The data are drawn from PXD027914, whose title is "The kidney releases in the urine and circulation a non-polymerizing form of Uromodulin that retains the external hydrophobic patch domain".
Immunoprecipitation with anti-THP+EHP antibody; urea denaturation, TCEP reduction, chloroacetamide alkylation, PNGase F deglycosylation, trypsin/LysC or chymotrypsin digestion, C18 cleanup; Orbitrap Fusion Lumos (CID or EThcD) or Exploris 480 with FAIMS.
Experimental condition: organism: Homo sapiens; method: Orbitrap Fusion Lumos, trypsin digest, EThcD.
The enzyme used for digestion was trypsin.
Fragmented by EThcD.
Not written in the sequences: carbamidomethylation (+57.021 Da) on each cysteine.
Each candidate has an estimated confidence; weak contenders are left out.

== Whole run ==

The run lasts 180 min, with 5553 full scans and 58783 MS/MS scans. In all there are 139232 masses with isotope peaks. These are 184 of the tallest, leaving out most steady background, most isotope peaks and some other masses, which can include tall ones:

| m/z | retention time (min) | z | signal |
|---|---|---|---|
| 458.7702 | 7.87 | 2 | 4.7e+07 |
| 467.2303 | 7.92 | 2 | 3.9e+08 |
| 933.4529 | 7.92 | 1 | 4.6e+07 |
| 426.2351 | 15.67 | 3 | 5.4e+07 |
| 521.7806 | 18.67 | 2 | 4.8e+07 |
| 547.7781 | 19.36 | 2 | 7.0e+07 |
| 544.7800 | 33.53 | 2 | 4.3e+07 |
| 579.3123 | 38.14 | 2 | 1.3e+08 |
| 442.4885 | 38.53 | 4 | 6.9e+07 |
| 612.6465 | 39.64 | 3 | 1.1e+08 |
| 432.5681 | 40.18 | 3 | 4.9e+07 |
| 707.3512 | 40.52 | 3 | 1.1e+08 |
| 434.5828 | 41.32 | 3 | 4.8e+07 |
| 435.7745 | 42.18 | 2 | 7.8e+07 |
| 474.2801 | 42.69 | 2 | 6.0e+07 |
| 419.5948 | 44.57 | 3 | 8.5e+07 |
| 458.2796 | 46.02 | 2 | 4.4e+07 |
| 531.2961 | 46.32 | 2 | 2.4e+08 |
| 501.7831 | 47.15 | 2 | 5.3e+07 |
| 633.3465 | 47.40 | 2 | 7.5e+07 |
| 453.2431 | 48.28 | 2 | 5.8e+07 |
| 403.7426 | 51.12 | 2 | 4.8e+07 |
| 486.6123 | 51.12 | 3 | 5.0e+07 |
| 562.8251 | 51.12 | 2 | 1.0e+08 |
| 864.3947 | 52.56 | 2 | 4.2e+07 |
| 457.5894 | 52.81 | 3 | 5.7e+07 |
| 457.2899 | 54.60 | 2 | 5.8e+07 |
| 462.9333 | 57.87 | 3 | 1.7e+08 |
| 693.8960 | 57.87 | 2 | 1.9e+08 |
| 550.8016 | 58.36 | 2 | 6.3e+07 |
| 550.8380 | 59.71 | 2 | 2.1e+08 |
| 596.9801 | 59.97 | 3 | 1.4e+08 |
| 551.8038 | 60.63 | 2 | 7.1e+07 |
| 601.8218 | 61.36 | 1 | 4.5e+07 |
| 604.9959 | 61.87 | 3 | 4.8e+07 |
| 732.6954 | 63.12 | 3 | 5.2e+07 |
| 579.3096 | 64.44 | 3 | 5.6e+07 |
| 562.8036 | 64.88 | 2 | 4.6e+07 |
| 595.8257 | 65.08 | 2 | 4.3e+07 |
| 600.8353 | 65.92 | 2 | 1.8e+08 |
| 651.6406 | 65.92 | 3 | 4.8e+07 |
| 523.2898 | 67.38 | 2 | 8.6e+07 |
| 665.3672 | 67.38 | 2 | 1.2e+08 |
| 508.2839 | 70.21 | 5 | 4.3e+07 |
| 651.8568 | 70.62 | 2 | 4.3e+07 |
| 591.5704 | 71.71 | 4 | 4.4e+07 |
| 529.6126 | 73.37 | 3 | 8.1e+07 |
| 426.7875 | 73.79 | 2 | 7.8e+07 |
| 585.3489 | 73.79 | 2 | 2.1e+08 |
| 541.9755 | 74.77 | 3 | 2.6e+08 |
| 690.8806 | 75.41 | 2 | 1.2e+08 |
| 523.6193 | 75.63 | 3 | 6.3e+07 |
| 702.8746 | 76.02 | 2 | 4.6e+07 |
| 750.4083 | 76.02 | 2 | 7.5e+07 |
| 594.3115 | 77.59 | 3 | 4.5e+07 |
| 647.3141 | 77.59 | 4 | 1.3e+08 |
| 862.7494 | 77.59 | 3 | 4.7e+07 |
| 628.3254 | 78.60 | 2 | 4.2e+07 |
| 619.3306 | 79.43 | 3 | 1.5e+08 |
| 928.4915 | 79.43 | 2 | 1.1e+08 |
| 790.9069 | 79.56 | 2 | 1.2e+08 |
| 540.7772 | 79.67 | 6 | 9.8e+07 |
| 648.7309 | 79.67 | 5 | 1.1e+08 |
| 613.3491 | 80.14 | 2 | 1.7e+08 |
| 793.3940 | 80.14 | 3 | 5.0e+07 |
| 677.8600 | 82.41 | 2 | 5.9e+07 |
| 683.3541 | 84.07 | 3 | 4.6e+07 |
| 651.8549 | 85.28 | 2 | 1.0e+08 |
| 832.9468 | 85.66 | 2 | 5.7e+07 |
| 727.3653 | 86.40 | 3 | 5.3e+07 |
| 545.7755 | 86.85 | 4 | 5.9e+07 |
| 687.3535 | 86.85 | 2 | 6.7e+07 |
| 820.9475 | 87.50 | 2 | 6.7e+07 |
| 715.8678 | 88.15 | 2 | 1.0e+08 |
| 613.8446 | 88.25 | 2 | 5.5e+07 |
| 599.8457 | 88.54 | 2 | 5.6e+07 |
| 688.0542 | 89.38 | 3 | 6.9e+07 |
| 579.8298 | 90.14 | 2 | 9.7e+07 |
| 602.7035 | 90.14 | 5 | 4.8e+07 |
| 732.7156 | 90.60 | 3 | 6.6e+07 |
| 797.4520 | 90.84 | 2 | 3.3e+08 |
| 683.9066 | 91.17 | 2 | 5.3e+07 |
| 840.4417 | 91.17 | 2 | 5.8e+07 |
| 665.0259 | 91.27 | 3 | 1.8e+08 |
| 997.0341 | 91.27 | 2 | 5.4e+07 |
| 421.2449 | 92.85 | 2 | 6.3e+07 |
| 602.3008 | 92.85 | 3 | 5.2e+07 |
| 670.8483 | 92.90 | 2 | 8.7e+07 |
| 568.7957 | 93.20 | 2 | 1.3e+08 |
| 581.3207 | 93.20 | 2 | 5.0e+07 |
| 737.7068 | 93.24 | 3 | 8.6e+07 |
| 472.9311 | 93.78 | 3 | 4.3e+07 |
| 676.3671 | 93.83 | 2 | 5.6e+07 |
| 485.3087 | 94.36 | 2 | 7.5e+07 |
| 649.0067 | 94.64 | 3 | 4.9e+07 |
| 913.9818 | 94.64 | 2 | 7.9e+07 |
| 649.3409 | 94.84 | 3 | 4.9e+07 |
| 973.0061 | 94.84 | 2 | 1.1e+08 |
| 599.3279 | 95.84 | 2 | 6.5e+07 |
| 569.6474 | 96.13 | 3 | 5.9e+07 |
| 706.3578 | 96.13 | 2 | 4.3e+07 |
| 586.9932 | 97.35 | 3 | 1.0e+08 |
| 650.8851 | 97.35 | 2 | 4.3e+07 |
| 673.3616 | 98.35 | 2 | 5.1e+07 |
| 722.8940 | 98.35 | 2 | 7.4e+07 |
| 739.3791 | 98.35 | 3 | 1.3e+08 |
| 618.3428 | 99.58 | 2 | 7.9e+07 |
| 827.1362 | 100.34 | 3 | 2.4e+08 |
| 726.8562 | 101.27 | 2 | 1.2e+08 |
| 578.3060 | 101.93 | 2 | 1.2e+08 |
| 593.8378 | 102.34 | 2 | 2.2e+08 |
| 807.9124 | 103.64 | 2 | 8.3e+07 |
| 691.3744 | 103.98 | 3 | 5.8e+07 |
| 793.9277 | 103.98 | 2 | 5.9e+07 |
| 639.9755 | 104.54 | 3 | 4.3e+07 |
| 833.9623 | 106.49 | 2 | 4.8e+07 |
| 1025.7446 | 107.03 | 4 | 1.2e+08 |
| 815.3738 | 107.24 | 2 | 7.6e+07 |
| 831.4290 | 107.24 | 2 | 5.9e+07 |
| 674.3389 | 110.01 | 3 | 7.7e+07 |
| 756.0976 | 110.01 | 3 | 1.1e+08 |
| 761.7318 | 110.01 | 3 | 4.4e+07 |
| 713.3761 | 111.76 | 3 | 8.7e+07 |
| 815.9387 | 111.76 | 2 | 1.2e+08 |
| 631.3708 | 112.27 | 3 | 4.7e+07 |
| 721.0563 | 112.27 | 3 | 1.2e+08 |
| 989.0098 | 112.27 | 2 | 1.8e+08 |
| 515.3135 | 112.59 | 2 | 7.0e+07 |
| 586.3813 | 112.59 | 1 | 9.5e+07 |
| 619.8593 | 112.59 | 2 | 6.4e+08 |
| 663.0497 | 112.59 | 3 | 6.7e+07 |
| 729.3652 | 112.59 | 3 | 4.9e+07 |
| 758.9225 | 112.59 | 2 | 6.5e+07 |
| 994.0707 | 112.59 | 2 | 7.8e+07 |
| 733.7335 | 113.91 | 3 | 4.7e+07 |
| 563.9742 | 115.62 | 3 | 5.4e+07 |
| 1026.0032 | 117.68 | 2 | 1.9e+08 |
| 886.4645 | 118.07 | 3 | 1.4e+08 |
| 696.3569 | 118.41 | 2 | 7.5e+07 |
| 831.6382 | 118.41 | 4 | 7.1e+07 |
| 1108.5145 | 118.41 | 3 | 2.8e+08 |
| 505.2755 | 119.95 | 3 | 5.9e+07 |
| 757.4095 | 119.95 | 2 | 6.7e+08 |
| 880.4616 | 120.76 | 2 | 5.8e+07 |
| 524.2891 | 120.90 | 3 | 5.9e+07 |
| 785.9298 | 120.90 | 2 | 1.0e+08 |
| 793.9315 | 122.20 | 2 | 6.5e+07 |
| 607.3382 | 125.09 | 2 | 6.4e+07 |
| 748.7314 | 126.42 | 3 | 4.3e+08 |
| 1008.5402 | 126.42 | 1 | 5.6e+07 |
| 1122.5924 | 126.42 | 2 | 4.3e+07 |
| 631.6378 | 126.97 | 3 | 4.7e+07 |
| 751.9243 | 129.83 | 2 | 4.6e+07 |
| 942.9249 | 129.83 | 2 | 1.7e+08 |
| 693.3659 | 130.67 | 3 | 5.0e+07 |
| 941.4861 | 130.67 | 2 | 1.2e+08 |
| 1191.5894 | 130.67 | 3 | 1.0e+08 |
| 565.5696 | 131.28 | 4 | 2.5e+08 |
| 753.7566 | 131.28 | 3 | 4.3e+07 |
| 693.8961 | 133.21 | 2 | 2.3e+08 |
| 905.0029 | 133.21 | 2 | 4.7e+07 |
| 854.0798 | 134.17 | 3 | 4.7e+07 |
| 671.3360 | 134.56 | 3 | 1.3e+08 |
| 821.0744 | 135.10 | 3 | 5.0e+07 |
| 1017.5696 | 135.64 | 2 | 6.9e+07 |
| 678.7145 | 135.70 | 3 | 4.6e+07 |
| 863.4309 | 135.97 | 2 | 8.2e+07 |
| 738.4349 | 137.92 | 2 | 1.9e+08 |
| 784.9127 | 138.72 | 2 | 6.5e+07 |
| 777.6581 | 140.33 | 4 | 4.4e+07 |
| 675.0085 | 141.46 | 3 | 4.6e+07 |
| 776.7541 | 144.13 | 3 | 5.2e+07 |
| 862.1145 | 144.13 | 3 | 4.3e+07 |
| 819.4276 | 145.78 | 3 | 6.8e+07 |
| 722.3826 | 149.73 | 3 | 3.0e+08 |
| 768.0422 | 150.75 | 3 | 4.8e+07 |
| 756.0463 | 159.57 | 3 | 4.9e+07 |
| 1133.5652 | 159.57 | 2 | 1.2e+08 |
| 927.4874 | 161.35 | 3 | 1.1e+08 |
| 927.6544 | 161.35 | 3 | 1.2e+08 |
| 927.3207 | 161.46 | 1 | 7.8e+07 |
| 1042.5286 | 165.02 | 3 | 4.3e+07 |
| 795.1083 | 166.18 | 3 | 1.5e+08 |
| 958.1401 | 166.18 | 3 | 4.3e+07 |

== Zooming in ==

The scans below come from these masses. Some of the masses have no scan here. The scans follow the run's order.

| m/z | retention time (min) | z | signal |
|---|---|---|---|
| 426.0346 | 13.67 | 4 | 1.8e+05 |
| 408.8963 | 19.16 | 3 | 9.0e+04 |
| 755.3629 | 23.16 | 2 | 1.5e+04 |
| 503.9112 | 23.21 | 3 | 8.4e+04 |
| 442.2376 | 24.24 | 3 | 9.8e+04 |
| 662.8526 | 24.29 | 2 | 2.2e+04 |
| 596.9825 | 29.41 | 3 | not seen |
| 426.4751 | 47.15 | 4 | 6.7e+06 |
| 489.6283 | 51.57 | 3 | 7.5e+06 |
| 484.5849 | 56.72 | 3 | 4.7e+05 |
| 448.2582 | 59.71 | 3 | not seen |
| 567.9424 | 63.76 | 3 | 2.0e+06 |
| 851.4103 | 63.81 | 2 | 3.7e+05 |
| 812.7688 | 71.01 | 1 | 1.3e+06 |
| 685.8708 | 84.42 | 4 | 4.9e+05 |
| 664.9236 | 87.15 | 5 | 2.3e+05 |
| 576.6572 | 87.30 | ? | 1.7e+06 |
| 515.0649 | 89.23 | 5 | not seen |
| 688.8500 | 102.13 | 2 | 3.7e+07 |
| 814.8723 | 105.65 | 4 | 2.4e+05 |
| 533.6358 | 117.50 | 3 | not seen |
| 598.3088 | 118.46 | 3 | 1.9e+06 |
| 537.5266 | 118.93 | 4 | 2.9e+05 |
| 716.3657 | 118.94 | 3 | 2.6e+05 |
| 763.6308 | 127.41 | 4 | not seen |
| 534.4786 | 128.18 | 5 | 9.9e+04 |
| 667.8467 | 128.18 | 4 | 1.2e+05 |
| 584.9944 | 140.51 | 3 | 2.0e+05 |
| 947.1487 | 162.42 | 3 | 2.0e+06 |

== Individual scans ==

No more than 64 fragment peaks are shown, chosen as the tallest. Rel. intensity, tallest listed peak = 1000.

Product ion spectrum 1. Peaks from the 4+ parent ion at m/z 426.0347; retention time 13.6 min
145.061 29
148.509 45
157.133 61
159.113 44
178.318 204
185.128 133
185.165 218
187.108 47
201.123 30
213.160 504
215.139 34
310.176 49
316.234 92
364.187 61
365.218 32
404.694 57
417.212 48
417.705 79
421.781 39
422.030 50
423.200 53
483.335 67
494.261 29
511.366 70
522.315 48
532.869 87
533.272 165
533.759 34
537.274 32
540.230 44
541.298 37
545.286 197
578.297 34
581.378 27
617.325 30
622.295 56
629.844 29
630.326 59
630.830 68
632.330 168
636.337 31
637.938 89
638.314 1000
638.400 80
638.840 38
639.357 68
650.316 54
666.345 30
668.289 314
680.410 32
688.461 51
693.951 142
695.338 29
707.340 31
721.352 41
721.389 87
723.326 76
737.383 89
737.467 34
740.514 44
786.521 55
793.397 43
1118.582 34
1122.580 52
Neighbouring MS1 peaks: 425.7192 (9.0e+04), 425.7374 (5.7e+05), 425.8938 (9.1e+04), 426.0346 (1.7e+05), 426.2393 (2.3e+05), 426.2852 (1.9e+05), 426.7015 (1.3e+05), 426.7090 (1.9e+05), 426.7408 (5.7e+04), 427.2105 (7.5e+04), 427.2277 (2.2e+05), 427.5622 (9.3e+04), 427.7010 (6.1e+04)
Shortlist:
1) KAVKPAKKPVLPTVPK (prob. 0.90)
Fragment assignments: 316.23: c3; 421.78: prec-17^4; 422.03: prec-17^4 M+1; 483.34: c9^2; 532.87: c10^2; 581.38: z11^2; 637.94: c12^2; 638.40: z6; 688.46: c13^2; 693.95: z13^2; 737.47: z7; 740.51: c7; 786.52: c15^2

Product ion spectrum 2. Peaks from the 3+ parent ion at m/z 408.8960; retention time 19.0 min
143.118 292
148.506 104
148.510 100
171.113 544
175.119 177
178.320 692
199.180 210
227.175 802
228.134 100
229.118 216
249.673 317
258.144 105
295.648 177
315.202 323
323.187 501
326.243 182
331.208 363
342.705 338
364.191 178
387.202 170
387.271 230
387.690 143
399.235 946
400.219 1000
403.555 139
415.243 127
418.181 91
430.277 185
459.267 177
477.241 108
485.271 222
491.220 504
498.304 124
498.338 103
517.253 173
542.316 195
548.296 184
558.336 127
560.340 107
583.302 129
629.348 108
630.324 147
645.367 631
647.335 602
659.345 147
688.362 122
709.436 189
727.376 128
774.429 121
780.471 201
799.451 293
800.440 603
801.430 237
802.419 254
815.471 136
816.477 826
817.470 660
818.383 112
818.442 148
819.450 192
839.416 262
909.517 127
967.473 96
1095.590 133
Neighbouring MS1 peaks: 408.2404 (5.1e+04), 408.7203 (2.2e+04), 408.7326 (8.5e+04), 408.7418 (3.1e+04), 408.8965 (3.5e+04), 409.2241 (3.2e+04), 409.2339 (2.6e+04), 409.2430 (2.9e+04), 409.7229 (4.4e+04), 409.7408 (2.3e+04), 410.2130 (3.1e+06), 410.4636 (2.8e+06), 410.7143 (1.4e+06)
Shortlist:
1) LKQQPPAEWK (prob. 0.90)
Fragment assignments: 364.19: y6^2; 387.27: c3; 498.30: b4; 517.25: z4; 548.30: c9^2; 630.32: y5; 709.44: c6; 727.38: y6; 780.47: c7; 839.42: z7; 909.52: c8; 967.47: z8; 1095.59: c9

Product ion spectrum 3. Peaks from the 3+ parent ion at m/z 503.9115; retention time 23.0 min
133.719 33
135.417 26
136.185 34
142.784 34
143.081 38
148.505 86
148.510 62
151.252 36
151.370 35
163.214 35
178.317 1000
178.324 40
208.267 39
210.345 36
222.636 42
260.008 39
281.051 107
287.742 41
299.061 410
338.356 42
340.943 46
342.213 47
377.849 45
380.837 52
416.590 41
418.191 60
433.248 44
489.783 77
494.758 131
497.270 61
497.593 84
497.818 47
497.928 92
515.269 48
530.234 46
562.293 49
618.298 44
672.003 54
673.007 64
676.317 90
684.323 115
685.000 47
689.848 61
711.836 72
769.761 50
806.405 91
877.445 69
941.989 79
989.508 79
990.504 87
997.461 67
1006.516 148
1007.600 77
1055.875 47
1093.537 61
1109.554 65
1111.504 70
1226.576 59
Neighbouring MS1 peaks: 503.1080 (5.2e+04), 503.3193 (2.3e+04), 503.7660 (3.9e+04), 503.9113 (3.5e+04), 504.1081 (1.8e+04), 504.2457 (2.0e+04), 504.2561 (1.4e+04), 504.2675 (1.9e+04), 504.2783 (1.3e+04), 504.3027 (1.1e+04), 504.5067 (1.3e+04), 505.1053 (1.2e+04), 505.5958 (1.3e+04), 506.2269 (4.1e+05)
Shortlist:
1) AAEESAKYENELR (prob. 0.90)
Fragment assignments: 143.08: b2; 418.19: c4; 515.27: z4; 676.32: z11^2; 684.32: y11^2; 711.84: z12^2; 1006.52: z8; 1093.54: z9; 1109.55: y9

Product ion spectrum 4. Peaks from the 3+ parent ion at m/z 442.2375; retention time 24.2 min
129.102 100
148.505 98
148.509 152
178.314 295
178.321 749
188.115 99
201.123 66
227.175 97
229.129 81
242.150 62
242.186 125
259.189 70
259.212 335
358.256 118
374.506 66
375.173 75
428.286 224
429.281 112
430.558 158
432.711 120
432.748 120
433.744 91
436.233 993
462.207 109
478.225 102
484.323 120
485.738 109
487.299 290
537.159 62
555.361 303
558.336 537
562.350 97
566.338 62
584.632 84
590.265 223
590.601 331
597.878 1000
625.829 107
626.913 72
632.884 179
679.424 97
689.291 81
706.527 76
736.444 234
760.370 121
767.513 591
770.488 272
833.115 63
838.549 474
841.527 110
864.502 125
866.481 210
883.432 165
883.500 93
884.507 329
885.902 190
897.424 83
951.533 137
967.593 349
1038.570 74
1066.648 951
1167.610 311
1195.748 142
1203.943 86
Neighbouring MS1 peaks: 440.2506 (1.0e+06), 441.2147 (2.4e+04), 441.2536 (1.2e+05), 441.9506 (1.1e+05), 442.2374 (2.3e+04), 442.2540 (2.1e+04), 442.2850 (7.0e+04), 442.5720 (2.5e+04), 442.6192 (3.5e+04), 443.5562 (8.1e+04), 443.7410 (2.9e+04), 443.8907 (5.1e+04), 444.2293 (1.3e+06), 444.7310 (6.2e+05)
Shortlist:
1) QLLGHIGQSSER (prob. 0.98)
Fragment assignments: 242.15: b2; 375.17: z3; 429.28: c4; 436.23: prec-18^3; 462.21: z4; 478.23: y4; 485.74: y9^2; 566.34: c5; 590.27: z5; 679.42: c6; 736.44: c7; 760.37: z7; 864.50: c8; 897.42: z8; 951.53: c9; 1038.57: c10; 1167.61: c11

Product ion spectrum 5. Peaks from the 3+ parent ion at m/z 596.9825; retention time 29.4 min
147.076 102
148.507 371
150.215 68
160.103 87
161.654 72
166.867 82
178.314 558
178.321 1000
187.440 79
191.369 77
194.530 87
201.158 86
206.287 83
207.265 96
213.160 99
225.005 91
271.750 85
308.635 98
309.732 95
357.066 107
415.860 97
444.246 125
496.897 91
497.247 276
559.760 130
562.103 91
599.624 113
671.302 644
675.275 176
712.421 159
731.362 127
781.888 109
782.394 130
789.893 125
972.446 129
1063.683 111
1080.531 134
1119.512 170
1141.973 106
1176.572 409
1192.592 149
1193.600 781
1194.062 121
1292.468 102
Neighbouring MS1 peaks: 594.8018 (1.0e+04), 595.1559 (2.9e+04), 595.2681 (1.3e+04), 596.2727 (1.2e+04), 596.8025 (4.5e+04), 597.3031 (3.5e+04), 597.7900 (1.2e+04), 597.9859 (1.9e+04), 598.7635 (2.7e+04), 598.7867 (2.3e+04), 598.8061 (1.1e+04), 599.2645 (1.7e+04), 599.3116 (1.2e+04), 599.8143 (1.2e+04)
Shortlist: no peptide assigned

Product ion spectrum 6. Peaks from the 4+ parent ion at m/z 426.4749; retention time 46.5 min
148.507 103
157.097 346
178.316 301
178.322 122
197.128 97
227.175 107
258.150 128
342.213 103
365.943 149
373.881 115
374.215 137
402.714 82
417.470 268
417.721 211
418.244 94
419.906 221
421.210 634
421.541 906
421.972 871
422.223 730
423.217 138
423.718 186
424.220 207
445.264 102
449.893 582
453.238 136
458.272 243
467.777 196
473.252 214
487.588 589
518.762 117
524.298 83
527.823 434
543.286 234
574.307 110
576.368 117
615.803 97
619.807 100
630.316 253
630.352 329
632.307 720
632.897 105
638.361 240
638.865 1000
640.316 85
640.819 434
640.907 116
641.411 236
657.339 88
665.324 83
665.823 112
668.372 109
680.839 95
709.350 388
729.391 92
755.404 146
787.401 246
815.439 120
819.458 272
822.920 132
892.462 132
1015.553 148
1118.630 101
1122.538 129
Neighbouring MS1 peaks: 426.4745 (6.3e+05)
Shortlist:
1) ELLTHGFTVDETGRK (prob. 0.99)
Fragment assignments: 365.94: y13^4; 402.71: y7^2; 421.97: prec-18^4; 422.22: prec-18^4 M+1; 445.26: z4; 449.89: y12^3; 453.24: y8^2; 487.59: y13^3; 518.76: z9^2; 574.31: z5; 615.80: z11^2; 630.32: c11^2; 665.32: y12-18^2; 665.82: y12-17^2; 668.37: c6; 680.84: c12^2; 709.35: c13^2; 787.40: c14^2; 815.44: c7; 1015.55: c9

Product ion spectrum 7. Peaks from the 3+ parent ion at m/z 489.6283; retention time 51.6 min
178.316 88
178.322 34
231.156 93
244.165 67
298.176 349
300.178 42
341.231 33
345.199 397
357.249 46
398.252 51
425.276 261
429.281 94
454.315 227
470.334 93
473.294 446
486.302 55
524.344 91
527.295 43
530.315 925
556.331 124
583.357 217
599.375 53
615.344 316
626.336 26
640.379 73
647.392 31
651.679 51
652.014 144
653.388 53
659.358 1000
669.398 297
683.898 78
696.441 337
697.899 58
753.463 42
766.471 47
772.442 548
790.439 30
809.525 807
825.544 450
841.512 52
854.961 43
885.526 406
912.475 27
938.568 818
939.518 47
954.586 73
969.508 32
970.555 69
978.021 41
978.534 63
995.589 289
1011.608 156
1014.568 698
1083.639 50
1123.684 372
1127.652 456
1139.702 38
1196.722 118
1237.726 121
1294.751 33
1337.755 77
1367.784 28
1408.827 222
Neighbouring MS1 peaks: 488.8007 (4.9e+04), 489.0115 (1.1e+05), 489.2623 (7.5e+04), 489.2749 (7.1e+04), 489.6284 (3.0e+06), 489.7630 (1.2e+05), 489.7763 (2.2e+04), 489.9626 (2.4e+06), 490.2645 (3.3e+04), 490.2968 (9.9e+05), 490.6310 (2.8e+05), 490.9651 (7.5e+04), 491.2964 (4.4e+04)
Shortlist:
1) RGNKGELLEILPK (prob. 0.99)
Fragment assignments: 231.16: c2; 244.17: y2; 300.18: a3; 341.23: z3; 345.20: c3; 357.25: y3; 454.32: z4; 470.33: y4; 473.29: c4; 530.32: c5; 583.36: z5; 599.38: y5; 659.36: c6; 669.40: c12^2; 696.44: z6; 772.44: c7; 809.53: z7; 825.54: y7; 885.53: c8; 938.57: z8; 954.59: y8; 995.59: z9; 1011.61: y9; 1014.57: c9; 1123.68: z10; 1127.65: c10; 1139.70: y10; 1237.73: z11; 1294.75: z12

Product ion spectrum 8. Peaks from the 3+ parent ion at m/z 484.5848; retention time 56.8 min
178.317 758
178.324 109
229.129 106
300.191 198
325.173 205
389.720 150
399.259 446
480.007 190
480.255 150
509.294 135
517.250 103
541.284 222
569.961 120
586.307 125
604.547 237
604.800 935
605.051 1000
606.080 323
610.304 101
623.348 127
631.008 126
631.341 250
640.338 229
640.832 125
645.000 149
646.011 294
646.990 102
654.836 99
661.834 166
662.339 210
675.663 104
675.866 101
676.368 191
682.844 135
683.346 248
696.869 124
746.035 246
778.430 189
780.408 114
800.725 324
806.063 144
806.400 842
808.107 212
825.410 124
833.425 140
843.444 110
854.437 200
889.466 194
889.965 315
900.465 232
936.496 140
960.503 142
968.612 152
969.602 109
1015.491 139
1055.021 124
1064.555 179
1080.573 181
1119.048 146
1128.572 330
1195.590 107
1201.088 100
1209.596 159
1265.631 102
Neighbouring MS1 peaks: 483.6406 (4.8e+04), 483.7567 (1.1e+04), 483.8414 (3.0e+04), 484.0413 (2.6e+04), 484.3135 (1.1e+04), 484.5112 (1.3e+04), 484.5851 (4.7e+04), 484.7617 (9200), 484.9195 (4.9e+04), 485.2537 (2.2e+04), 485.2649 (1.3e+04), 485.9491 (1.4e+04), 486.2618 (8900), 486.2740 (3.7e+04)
Shortlist:
1) AGGWQVGLGGDLHGK (prob. 0.99)
Fragment assignments: 325.17: z3; 517.25: c5; 610.30: z6; 661.83: c14^2; 662.34: y13^2; 682.84: z14^2; 683.35: y7; 780.41: z8; 843.44: c9; 900.47: c10; 936.50: z10; 1015.49: c11; 1064.56: z11; 1080.57: y11; 1128.57: c12; 1265.63: c13

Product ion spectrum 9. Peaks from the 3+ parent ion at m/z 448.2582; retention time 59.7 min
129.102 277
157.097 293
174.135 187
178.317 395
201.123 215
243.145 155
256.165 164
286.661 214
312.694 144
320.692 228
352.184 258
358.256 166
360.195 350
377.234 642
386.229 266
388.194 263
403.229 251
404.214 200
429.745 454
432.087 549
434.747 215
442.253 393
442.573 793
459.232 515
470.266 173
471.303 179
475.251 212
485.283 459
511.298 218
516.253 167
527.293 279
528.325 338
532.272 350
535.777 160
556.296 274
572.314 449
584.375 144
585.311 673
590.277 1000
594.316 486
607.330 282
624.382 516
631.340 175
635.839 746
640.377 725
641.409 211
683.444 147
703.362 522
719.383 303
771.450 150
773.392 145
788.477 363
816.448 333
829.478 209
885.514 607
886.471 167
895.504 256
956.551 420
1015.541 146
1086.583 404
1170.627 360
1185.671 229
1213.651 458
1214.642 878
Shortlist:
1) RLPSGLFSPNVR (prob. 0.99)
Fragment assignments: 174.14: c1; 243.15: y4^2; 286.66: y5^2; 312.69: b6^2; 352.18: z6^2; 360.20: y6^2; 386.23: b7^2; 429.75: b8^2; 442.25: prec-18^3; 471.30: c4; 485.28: y4; 511.30: b5; 528.33: c5; 556.30: z5; 572.31: y5; 624.38: b6; 641.41: c6; 703.36: z6; 719.38: y6; 771.45: b7; 788.48: c7; 816.45: z7; 1170.63: z11; 1185.67: c11

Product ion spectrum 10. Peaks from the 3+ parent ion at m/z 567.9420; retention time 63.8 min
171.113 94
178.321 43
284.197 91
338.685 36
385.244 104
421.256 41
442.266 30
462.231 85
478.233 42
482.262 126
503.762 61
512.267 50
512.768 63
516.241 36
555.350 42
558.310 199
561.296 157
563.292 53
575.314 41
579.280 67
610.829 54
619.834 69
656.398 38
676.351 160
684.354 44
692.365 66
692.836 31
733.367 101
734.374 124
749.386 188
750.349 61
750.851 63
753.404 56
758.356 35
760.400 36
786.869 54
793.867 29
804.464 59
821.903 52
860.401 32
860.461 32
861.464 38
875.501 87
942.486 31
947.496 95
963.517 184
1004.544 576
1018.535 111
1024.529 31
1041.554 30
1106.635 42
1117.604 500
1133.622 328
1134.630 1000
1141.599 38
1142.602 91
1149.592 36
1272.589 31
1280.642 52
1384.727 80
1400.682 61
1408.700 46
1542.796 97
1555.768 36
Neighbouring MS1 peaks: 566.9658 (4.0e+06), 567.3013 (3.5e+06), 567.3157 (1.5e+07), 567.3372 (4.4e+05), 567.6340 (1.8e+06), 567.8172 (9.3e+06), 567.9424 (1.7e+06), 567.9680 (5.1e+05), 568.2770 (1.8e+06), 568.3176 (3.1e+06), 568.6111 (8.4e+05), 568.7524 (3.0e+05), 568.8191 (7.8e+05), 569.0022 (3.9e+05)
Shortlist:
1) VSDYVVYQWDKDGK (prob. 0.90)
Fragment assignments: 692.84: z11^2; 750.35: z12^2; 750.85: z12^2 M+1; 758.36: y12^2; 786.87: c13^2; 793.87: z13^2; 860.40: z7; 1272.59: c10; 1400.68: y11
Likely interfering peptide: VALTGLTMAEK, charge 2, m/z 567.32; its peaks: 171.11: b2; 284.20: b3; 385.24: b4; 442.27: b5; 478.23: y4; 555.35: b6; 579.28: y5; 656.40: b7; 692.37: y6; 749.39: y7; 963.52: y9

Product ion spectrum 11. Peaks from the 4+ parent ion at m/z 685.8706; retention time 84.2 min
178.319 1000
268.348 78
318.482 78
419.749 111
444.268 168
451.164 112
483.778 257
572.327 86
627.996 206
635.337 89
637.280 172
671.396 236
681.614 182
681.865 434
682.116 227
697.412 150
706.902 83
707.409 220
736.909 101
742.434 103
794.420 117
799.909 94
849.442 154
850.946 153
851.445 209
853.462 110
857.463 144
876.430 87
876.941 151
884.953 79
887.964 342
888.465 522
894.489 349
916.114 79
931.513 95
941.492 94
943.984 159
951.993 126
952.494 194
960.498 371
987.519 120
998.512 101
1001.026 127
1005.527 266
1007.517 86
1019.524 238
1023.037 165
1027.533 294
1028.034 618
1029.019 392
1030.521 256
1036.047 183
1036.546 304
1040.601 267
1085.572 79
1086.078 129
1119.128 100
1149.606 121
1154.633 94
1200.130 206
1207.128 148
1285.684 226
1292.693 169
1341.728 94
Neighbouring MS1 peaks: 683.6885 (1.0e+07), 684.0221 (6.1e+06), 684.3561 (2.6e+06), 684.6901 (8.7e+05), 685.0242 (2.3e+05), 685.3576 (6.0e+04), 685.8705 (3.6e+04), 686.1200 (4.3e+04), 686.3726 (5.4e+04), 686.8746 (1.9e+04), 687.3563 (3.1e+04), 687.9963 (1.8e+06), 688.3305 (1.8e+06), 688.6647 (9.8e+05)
Shortlist:
1) RVGNQVALQGNMDPTVLYAKPEAIR (prob. 0.99)
Fragment assignments: 419.75: b8^2; 444.27: c4; 483.78: b9^2; 572.33: c5; 671.40: c6; 681.61: prec-17^4; 681.87: prec-17^4 M+1; 682.12: prec-17^4 M+2; 697.41: z6; 736.91: y13^2; 742.43: c7; 794.42: z14^2; 799.91: c15^2; 849.44: c16^2; 850.95: y15-17^2; 851.45: z15^2; 887.96: y16^2; 888.47: b17-18^2; 931.51: z8; 943.98: z17^2; 951.99: y17^2; 952.49: y17^2 M+1; 987.52: c18^2; 1023.04: c19^2; 1036.05: z19^2; 1036.55: z19^2 M+1; 1040.60: c10; 1085.57: z20^2; 1086.08: z20^2 M+1; 1149.61: z21^2; 1154.63: c11; 1200.13: c22^2; 1285.68: c12; 1292.69: y24^2

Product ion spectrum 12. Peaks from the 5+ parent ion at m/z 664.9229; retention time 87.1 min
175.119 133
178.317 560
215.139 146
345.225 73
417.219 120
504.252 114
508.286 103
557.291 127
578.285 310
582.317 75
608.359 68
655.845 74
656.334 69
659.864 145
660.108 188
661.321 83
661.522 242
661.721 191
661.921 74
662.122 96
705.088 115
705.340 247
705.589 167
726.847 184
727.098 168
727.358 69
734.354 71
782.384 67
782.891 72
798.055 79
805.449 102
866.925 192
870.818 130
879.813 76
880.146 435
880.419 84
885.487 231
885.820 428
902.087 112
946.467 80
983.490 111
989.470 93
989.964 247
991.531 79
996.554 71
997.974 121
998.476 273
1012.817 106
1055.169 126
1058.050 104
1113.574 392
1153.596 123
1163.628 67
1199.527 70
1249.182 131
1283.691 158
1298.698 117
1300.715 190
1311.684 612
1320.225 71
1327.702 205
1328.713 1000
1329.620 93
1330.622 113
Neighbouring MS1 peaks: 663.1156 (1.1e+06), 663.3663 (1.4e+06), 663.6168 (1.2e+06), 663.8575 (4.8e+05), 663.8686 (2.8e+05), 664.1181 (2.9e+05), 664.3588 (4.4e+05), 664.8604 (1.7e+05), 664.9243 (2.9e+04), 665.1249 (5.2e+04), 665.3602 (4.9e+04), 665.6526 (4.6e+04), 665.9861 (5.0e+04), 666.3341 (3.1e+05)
Shortlist:
1) IAHAHDFILQMPDGYQTHLGESGQGLSGGQR (prob. 0.90)
Fragment assignments: 175.12: y1; 417.22: y4; 504.25: y5; 582.32: c10^2; 661.32: prec-18^5; 661.52: prec-17^5; 661.72: prec-17^5 M+1; 661.92: prec-17^5 M+2; 662.12: prec-17^5 M+3; 734.35: z15^2; 782.38: c14^2; 782.89: c14^2 M+1; 798.06: c21^3; 902.09: b25^3; 946.47: y10; 1055.17: c30^3; 1163.63: c10; 1330.62: z25^2

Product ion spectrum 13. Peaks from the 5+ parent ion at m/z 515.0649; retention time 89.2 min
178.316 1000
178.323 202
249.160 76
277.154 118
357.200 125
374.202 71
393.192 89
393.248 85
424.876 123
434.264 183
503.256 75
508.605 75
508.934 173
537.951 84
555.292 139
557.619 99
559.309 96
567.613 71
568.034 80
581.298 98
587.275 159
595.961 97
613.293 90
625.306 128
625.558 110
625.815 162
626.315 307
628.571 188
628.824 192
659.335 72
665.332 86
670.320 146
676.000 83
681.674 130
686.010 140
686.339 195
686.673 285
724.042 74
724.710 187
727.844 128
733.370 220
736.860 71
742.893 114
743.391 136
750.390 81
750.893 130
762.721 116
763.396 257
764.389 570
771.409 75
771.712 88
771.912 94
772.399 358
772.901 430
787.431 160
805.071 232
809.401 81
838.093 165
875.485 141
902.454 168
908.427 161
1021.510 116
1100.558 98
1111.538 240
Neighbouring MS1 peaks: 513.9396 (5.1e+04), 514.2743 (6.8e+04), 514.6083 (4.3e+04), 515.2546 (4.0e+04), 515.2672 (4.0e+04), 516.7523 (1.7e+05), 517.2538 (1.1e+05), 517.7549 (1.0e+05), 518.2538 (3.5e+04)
Shortlist: unknown

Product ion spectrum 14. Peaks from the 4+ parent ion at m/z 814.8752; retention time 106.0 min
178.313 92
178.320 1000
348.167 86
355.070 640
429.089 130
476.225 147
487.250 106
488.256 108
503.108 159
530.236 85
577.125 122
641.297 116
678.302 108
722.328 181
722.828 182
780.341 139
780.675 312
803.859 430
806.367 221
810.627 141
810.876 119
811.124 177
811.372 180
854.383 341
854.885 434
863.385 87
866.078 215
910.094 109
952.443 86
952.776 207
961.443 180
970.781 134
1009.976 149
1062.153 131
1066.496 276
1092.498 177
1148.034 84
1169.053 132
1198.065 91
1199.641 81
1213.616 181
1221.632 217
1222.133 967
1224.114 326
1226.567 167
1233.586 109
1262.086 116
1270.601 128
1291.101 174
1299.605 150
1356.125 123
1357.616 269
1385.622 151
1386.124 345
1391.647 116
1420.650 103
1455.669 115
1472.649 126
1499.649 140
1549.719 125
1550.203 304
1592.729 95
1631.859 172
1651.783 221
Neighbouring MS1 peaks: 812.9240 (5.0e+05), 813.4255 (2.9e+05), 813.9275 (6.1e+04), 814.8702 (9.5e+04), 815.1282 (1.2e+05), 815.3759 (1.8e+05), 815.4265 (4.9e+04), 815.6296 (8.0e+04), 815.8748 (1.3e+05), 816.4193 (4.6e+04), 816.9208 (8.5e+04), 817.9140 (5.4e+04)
Shortlist:
1) GSWAGAMGQTQFIPTTYNTHAVDFDGDGRR (prob. 0.99)
Fragment assignments: 348.17: c3; 476.23: c5; 487.25: z4; 488.26: z4+1; 530.24: b6; 641.30: y17^3; 678.30: c7; 722.33: z13^2; 722.83: z13^2 M+1; 803.86: z14^2; 806.37: z7; 810.63: prec-17^4; 810.88: prec-17^4 M+1; 811.12: prec-17^4 M+2; 811.37: prec-17^4 M+3; 854.38: z15^2; 854.89: z15^2 M+1; 863.39: c9; 866.08: y23^3; 952.44: y26^3; 952.78: y26^3 M+1; 961.44: y17^2; 970.78: z27^3; 1009.98: z18^2; 1066.50: b20-18^2; 1092.50: c11; 1169.05: c22^2; 1198.07: z21^2; 1226.57: c23^2; 1262.09: z22^2; 1356.13: z24^2; 1357.62: c25^2; 1386.12: c26^2; 1391.65: z25^2; 1455.67: z27^2; 1550.20: c29^2; 1651.78: c16

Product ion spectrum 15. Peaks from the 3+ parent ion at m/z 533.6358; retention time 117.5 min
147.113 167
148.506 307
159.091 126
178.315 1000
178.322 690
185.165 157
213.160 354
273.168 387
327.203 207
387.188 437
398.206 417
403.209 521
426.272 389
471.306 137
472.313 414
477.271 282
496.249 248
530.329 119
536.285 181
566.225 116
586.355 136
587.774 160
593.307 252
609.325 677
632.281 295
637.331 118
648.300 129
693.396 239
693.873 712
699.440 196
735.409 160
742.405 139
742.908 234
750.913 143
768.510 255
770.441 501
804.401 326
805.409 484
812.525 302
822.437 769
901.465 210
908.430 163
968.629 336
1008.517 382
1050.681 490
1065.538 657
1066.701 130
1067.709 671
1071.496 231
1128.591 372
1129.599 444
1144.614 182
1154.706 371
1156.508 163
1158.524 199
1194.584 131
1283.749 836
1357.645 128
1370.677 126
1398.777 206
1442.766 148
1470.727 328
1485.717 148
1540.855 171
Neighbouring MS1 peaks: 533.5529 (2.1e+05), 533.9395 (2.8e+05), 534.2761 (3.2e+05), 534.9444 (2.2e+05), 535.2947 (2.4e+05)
Shortlist:
1) VLLENLLRWEDAK (prob. 0.99)
Fragment assignments: 147.11: y1; 159.09: imm. W; 185.17: a2; 213.16: b2; 471.31: c4-1; 472.31: c4; 586.36: c5; 632.28: z5; 637.33: y10^2; 648.30: y5; 693.87: y11^2; 699.44: c6; 735.41: c12^2; 742.41: z12^2; 742.91: z12^2 M+1; 804.40: y6; 812.53: c7; 901.47: z7; 968.63: c8; 1128.59: z9; 1129.60: z9+1; 1144.61: y9; 1154.71: c9; 1283.75: c10; 1398.78: c11
Likely interfering peptide: VNIVSYEWGEYIK, charge 3, m/z 533.94; its peaks: 327.20: b3; 426.27: b4; 609.33: y5; 805.41: b7

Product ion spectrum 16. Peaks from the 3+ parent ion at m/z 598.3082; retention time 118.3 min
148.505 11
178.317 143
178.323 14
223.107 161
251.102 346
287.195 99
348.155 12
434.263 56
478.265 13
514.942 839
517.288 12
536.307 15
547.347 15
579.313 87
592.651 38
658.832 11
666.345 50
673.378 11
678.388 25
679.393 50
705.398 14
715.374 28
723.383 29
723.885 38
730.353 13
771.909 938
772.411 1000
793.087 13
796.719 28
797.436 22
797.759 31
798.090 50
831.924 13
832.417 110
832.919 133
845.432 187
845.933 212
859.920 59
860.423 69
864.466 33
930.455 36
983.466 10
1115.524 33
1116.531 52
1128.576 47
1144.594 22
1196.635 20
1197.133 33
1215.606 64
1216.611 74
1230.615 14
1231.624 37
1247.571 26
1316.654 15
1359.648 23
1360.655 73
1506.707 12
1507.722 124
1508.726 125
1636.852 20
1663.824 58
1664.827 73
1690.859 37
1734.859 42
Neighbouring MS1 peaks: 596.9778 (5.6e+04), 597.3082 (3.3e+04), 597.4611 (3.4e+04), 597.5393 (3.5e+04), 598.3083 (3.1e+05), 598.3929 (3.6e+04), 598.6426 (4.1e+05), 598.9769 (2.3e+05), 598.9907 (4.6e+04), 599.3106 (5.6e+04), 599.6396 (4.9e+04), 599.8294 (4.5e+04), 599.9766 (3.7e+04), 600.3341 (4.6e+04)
Shortlist:
1) SYPITSYTWMIFRK (prob. 0.50)
2) SYPITSYTWMLFRK (prob. 0.50)
Fragment assignments, taking the likeliest candidate: 223.11: a2; 251.10: b2; 287.20: z2; 348.16: b3; 434.26: z3; 478.27: c4; 514.94: y12^3; 547.35: z4; 579.31: c5; 658.83: z10^2; 666.35: c6; 678.39: z5; 679.39: z5+1; 715.37: z11^2; 723.38: y11^2; 723.89: y11^2 M+1; 771.91: y12^2; 772.41: y12^2 M+1; 832.42: c13^2; 832.92: c13^2 M+1; 845.43: z13^2; 845.93: z13^2 M+1; 864.47: z6; 930.46: c8; 1115.52: c9-1; 1116.53: c9; 1128.58: z8; 1144.59: y8; 1215.61: z9; 1216.61: z9+1; 1231.62: y9; 1247.57: c10; 1316.65: z10; 1359.65: c11-1; 1360.66: c11; 1507.72: c12; 1508.73: c12 M+1; 1663.82: c13; 1664.83: c13 M+1; 1690.86: z13+1

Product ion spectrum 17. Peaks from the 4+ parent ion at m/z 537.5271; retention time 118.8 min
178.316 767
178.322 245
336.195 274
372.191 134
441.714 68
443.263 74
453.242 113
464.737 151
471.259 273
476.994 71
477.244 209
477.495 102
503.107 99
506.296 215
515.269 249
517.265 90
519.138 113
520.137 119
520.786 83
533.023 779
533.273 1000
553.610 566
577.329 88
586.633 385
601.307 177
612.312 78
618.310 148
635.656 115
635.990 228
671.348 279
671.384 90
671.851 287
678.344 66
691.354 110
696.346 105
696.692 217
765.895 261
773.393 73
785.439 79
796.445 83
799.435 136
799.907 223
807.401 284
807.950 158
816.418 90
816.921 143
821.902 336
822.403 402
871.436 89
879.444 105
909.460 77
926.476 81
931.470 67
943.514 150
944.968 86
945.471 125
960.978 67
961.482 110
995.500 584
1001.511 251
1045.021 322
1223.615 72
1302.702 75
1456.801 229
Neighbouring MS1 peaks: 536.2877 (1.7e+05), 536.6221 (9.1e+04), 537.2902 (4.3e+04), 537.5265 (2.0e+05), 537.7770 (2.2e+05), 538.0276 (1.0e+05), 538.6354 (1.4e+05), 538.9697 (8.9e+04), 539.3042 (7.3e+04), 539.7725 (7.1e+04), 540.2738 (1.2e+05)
Shortlist:
1) ELFVDWRPYLGHTWTAR (prob. 0.99)
Fragment assignments: 372.19: b3-18; 453.24: y11^3; 464.74: b7-18^2; 476.99: y15^4; 506.30: c4; 515.27: y12^3; 517.27: z4; 533.02: prec-18^4; 533.27: prec-18^4 M+1; 553.61: y13^3; 586.63: y14^3; 601.31: y10^2; 612.31: c9^2; 618.31: z5; 635.66: y15^3; 635.99: y15^3 M+1; 671.35: z11^2; 671.85: z11^2 M+1; 765.90: c12^2; 807.40: c6; 816.42: c13^2; 816.92: c13^2 M+1; 821.90: z13^2; 822.40: z13^2 M+1; 871.44: z14^2; 879.44: y14^2; 909.46: c14^2; 926.48: z8+1; 944.97: z15^2; 945.47: z15^2 M+1; 995.50: c16^2; 1001.51: z16^2; 1223.62: c9

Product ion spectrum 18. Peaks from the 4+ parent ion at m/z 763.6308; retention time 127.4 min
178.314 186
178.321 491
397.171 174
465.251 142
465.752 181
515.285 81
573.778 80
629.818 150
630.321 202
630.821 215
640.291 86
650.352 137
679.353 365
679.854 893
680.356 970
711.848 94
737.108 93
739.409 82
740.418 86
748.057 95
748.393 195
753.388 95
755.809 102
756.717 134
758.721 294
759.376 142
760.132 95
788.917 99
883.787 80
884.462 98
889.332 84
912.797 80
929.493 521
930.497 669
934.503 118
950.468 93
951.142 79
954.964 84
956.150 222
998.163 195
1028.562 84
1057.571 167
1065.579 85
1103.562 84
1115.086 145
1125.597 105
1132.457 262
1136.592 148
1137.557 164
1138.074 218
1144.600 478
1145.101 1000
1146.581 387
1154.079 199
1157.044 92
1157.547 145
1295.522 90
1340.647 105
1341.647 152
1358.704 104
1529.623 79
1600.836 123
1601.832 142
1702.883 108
Shortlist:
1) DAESDIVTALNSGADDYVSKPFRPNELK (prob. 0.90)
Fragment assignments: 739.41: y12^2; 740.42: z6; 759.38: prec-17^4; 788.92: z13^2; 883.79: y24^3; 912.80: y25^3; 950.47: z26^3; 1157.04: c22^2; 1157.55: c22^2 M+1; 1340.65: c25^2

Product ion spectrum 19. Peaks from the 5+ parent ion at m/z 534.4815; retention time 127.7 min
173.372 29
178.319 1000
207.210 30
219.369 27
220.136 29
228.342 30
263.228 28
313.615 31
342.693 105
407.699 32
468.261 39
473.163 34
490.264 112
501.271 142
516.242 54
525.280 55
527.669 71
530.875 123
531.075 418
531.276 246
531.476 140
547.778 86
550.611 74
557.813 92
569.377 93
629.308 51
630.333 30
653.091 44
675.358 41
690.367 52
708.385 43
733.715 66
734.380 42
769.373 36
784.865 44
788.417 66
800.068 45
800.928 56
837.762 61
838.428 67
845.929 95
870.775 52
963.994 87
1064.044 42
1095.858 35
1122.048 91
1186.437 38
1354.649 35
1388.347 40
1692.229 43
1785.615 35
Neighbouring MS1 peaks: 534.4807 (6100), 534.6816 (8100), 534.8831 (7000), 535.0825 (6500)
Shortlist:
1) ELPDEHLKDYTNVIIEEADRLR (prob. 0.90)
Fragment assignments: 490.26: c8^2; 501.27: y8^2; 530.88: prec-18^5; 531.08: prec-17^5; 531.28: prec-17^5 M+1; 531.48: prec-17^5 M+2; 547.78: c9^2; 557.81: y9^2; 629.31: c10^2; 690.37: z17^3; 788.42: z13^2; 800.07: c20^3; 837.76: c21^3; 845.93: z14^2; 963.99: c16^2

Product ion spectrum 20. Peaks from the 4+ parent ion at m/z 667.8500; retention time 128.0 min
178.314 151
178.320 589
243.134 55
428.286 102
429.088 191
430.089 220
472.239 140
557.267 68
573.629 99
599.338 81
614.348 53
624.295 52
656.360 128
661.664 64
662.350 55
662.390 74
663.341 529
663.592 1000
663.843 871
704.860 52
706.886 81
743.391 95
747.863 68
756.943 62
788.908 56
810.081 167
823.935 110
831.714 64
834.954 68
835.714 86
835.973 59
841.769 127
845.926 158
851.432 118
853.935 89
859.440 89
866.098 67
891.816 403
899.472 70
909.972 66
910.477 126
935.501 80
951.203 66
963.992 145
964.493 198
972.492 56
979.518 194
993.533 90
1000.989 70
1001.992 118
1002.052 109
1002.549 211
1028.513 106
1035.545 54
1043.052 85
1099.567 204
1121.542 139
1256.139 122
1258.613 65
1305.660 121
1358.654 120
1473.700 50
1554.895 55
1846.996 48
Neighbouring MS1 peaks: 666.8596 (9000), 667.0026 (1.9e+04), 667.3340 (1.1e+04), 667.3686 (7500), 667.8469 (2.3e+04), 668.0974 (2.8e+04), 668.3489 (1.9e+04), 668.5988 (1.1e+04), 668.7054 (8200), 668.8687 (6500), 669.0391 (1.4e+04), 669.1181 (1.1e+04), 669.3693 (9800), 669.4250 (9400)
Shortlist:
1) ELPDEHLKDYTNVIIEEADRLR (prob. 0.90)
Fragment assignments: 243.13: b2; 428.29: z3; 472.24: c4; 599.34: z10^2; 614.35: z5; 656.36: z11^2; 663.34: prec-18^4; 663.59: prec-17^4; 663.84: prec-17^4 M+1; 706.89: z12^2; 743.39: z6; 841.77: z21^3; 845.93: z14^2; 853.94: y14^2; 899.47: c15^2; 909.97: z15^2; 910.48: z15^2 M+1; 963.99: c16^2; 964.49: c16^2 M+1; 979.52: c8; 1028.51: c17^2; 1043.05: y17^2; 1099.57: z18^2; 1121.54: c19^2; 1256.14: c21^2; 1358.65: c11

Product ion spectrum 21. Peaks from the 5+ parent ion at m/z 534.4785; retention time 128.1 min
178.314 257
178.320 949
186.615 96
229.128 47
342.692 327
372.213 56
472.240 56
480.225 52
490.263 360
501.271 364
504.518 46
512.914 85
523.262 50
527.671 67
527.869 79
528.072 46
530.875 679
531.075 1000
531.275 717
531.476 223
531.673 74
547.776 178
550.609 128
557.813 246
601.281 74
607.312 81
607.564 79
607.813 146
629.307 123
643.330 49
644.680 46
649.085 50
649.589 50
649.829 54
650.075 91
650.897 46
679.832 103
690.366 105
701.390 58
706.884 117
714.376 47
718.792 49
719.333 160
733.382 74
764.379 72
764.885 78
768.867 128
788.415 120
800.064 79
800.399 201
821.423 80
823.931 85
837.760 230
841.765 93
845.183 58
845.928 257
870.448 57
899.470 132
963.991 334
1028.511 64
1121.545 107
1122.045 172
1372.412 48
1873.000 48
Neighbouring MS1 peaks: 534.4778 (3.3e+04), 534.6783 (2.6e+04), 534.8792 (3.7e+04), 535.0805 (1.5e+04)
Same neutral mass as scan 20, in a different charge state and at about the same time. The peaks in common include that scan's c4, c15^2, c16^2, c17^2, c19^2, z12^2, z14^2 and z21^3.
Shortlist:
1) ELPDEHLKDYTNVIIEEADRLR (prob. 0.99)
Fragment assignments: 372.21: y9^3; 472.24: c4; 490.26: c8^2; 501.27: y8^2; 530.88: prec-18^5; 531.08: prec-17^5; 531.28: prec-17^5 M+1; 531.48: prec-17^5 M+2; 531.67: prec-17^5 M+3; 547.78: c9^2; 557.81: y9^2; 601.28: c5; 629.31: c10^2; 644.68: z16^3; 679.83: c11^2; 690.37: z17^3; 706.88: z12^2; 719.33: b12-18^2; 733.38: z18^3; 768.87: b13-18^2; 788.42: z13^2; 800.06: c20^3; 800.40: c20^3 M+1; 837.76: c21^3; 841.77: z21^3; 845.93: z14^2; 870.45: y7-18; 899.47: c15^2; 963.99: c16^2; 1028.51: c17^2; 1121.55: c19^2; 1122.05: c19^2 M+1

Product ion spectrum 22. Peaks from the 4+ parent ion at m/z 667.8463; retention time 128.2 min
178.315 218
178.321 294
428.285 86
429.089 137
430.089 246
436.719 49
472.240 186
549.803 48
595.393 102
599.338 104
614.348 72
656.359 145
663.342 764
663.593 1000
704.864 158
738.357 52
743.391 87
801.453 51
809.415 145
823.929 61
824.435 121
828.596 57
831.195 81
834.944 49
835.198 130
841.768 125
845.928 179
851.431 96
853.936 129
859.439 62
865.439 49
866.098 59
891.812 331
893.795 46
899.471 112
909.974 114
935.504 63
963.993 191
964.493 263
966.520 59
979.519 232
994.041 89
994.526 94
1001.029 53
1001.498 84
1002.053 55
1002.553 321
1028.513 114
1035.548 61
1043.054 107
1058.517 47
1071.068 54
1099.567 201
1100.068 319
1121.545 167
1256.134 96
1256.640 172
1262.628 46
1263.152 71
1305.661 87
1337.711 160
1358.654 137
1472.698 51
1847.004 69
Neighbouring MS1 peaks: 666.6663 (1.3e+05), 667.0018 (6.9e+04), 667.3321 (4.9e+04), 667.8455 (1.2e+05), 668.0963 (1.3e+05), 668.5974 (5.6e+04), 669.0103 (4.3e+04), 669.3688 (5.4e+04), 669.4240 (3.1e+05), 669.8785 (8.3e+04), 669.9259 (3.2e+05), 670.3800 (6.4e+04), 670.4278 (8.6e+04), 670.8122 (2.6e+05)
Same neutral mass as scan 21, at another charge and at about the same time. Shared peaks include scan 21's c4, c15^2, c16^2, c17^2, c19^2, z14^2 and z21^3.
Shortlist:
1) ELPDEHLKDYTNVIIEEADRLR (prob. 0.99)
Fragment assignments: 428.29: z3; 436.72: z7^2; 472.24: c4; 549.80: z9^2; 599.34: z10^2; 614.35: z5; 656.36: z11^2; 663.34: prec-18^4; 663.59: prec-17^4; 743.39: z6; 809.42: y20^3; 841.77: z21^3; 845.93: z14^2; 851.43: c7; 853.94: y14^2; 899.47: c15^2; 909.97: z15^2; 963.99: c16^2; 964.49: c16^2 M+1; 966.52: z16^2; 979.52: c8; 1028.51: c17^2; 1043.05: y17^2; 1099.57: z18^2; 1100.07: z18^2 M+1; 1121.55: c19^2; 1256.13: c21^2; 1256.64: c21^2 M+1; 1358.65: c11; 1472.70: c12

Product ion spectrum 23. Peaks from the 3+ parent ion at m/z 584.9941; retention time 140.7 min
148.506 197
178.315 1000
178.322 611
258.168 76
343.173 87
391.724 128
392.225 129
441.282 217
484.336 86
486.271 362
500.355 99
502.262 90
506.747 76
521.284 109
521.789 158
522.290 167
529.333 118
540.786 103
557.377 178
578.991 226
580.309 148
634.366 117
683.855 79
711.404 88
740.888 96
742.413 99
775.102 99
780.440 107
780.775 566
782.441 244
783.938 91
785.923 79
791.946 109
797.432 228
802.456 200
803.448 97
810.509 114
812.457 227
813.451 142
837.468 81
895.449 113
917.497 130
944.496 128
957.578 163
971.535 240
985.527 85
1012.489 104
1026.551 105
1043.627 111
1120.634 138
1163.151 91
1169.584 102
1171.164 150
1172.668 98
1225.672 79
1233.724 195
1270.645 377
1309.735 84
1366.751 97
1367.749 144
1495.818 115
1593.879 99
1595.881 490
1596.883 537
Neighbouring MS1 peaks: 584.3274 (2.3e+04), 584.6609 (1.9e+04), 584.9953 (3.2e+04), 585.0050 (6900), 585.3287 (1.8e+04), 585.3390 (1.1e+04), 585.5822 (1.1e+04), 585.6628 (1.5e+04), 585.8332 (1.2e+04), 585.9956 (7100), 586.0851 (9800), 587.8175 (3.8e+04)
Shortlist:
1) EALNGLIAPADMGLIVR (prob. 0.99)
Fragment assignments: 258.17: z2; 484.34: z4; 486.27: y9^2; 500.36: y4; 502.26: c5; 521.79: y10^2; 522.29: y10^2 M+1; 557.38: y5; 578.99: prec-18^3; 580.31: b6-18; 711.40: b7; 782.44: b8; 803.45: y7; 971.54: y9; 1026.55: z10; 1270.65: c13; 1309.74: z13; 1595.88: c16; 1596.88: c16 M+1

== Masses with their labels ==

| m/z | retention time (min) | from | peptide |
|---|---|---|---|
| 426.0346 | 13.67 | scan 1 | KAVKPAKKPVLPTVPK |
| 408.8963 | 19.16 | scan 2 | LKQQPPAEWK |
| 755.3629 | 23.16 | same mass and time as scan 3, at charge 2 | AAEESAKYENELR |
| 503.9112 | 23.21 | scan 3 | AAEESAKYENELR |
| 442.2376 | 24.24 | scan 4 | QLLGHIGQSSER |
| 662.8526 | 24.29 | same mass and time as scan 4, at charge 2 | QLLGHIGQSSER |
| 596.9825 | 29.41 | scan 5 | unlabelled |
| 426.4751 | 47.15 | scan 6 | ELLTHGFTVDETGRK |
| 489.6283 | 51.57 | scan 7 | RGNKGELLEILPK |
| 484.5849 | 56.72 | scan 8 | AGGWQVGLGGDLHGK |
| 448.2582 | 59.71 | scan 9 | RLPSGLFSPNVR |
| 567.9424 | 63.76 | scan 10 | VSDYVVYQWDKDGK |
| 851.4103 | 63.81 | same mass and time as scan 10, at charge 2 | VSDYVVYQWDKDGK |
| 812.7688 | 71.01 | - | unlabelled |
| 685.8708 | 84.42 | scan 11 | RVGNQVALQGNMDPTVLYAKPEAIR |
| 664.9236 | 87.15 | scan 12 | IAHAHDFILQMPDGYQTHLGESGQGLSGGQR |
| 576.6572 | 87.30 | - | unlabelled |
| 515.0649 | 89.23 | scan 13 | unlabelled |
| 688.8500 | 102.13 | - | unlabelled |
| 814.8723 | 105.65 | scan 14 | GSWAGAMGQTQFIPTTYNTHAVDFDGDGRR |
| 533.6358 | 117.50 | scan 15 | VLLENLLRWEDAK |
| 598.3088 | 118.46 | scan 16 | SYPITSYTWMIFRK (I or L uncertain) |
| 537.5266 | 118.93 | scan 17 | ELFVDWRPYLGHTWTAR |
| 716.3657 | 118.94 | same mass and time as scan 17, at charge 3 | ELFVDWRPYLGHTWTAR |
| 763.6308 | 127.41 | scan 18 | DAESDIVTALNSGADDYVSKPFRPNELK |
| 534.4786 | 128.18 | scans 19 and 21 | ELPDEHLKDYTNVIIEEADRLR |
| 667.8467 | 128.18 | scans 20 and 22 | ELPDEHLKDYTNVIIEEADRLR |
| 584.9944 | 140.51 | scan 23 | EALNGLIAPADMGLIVR |
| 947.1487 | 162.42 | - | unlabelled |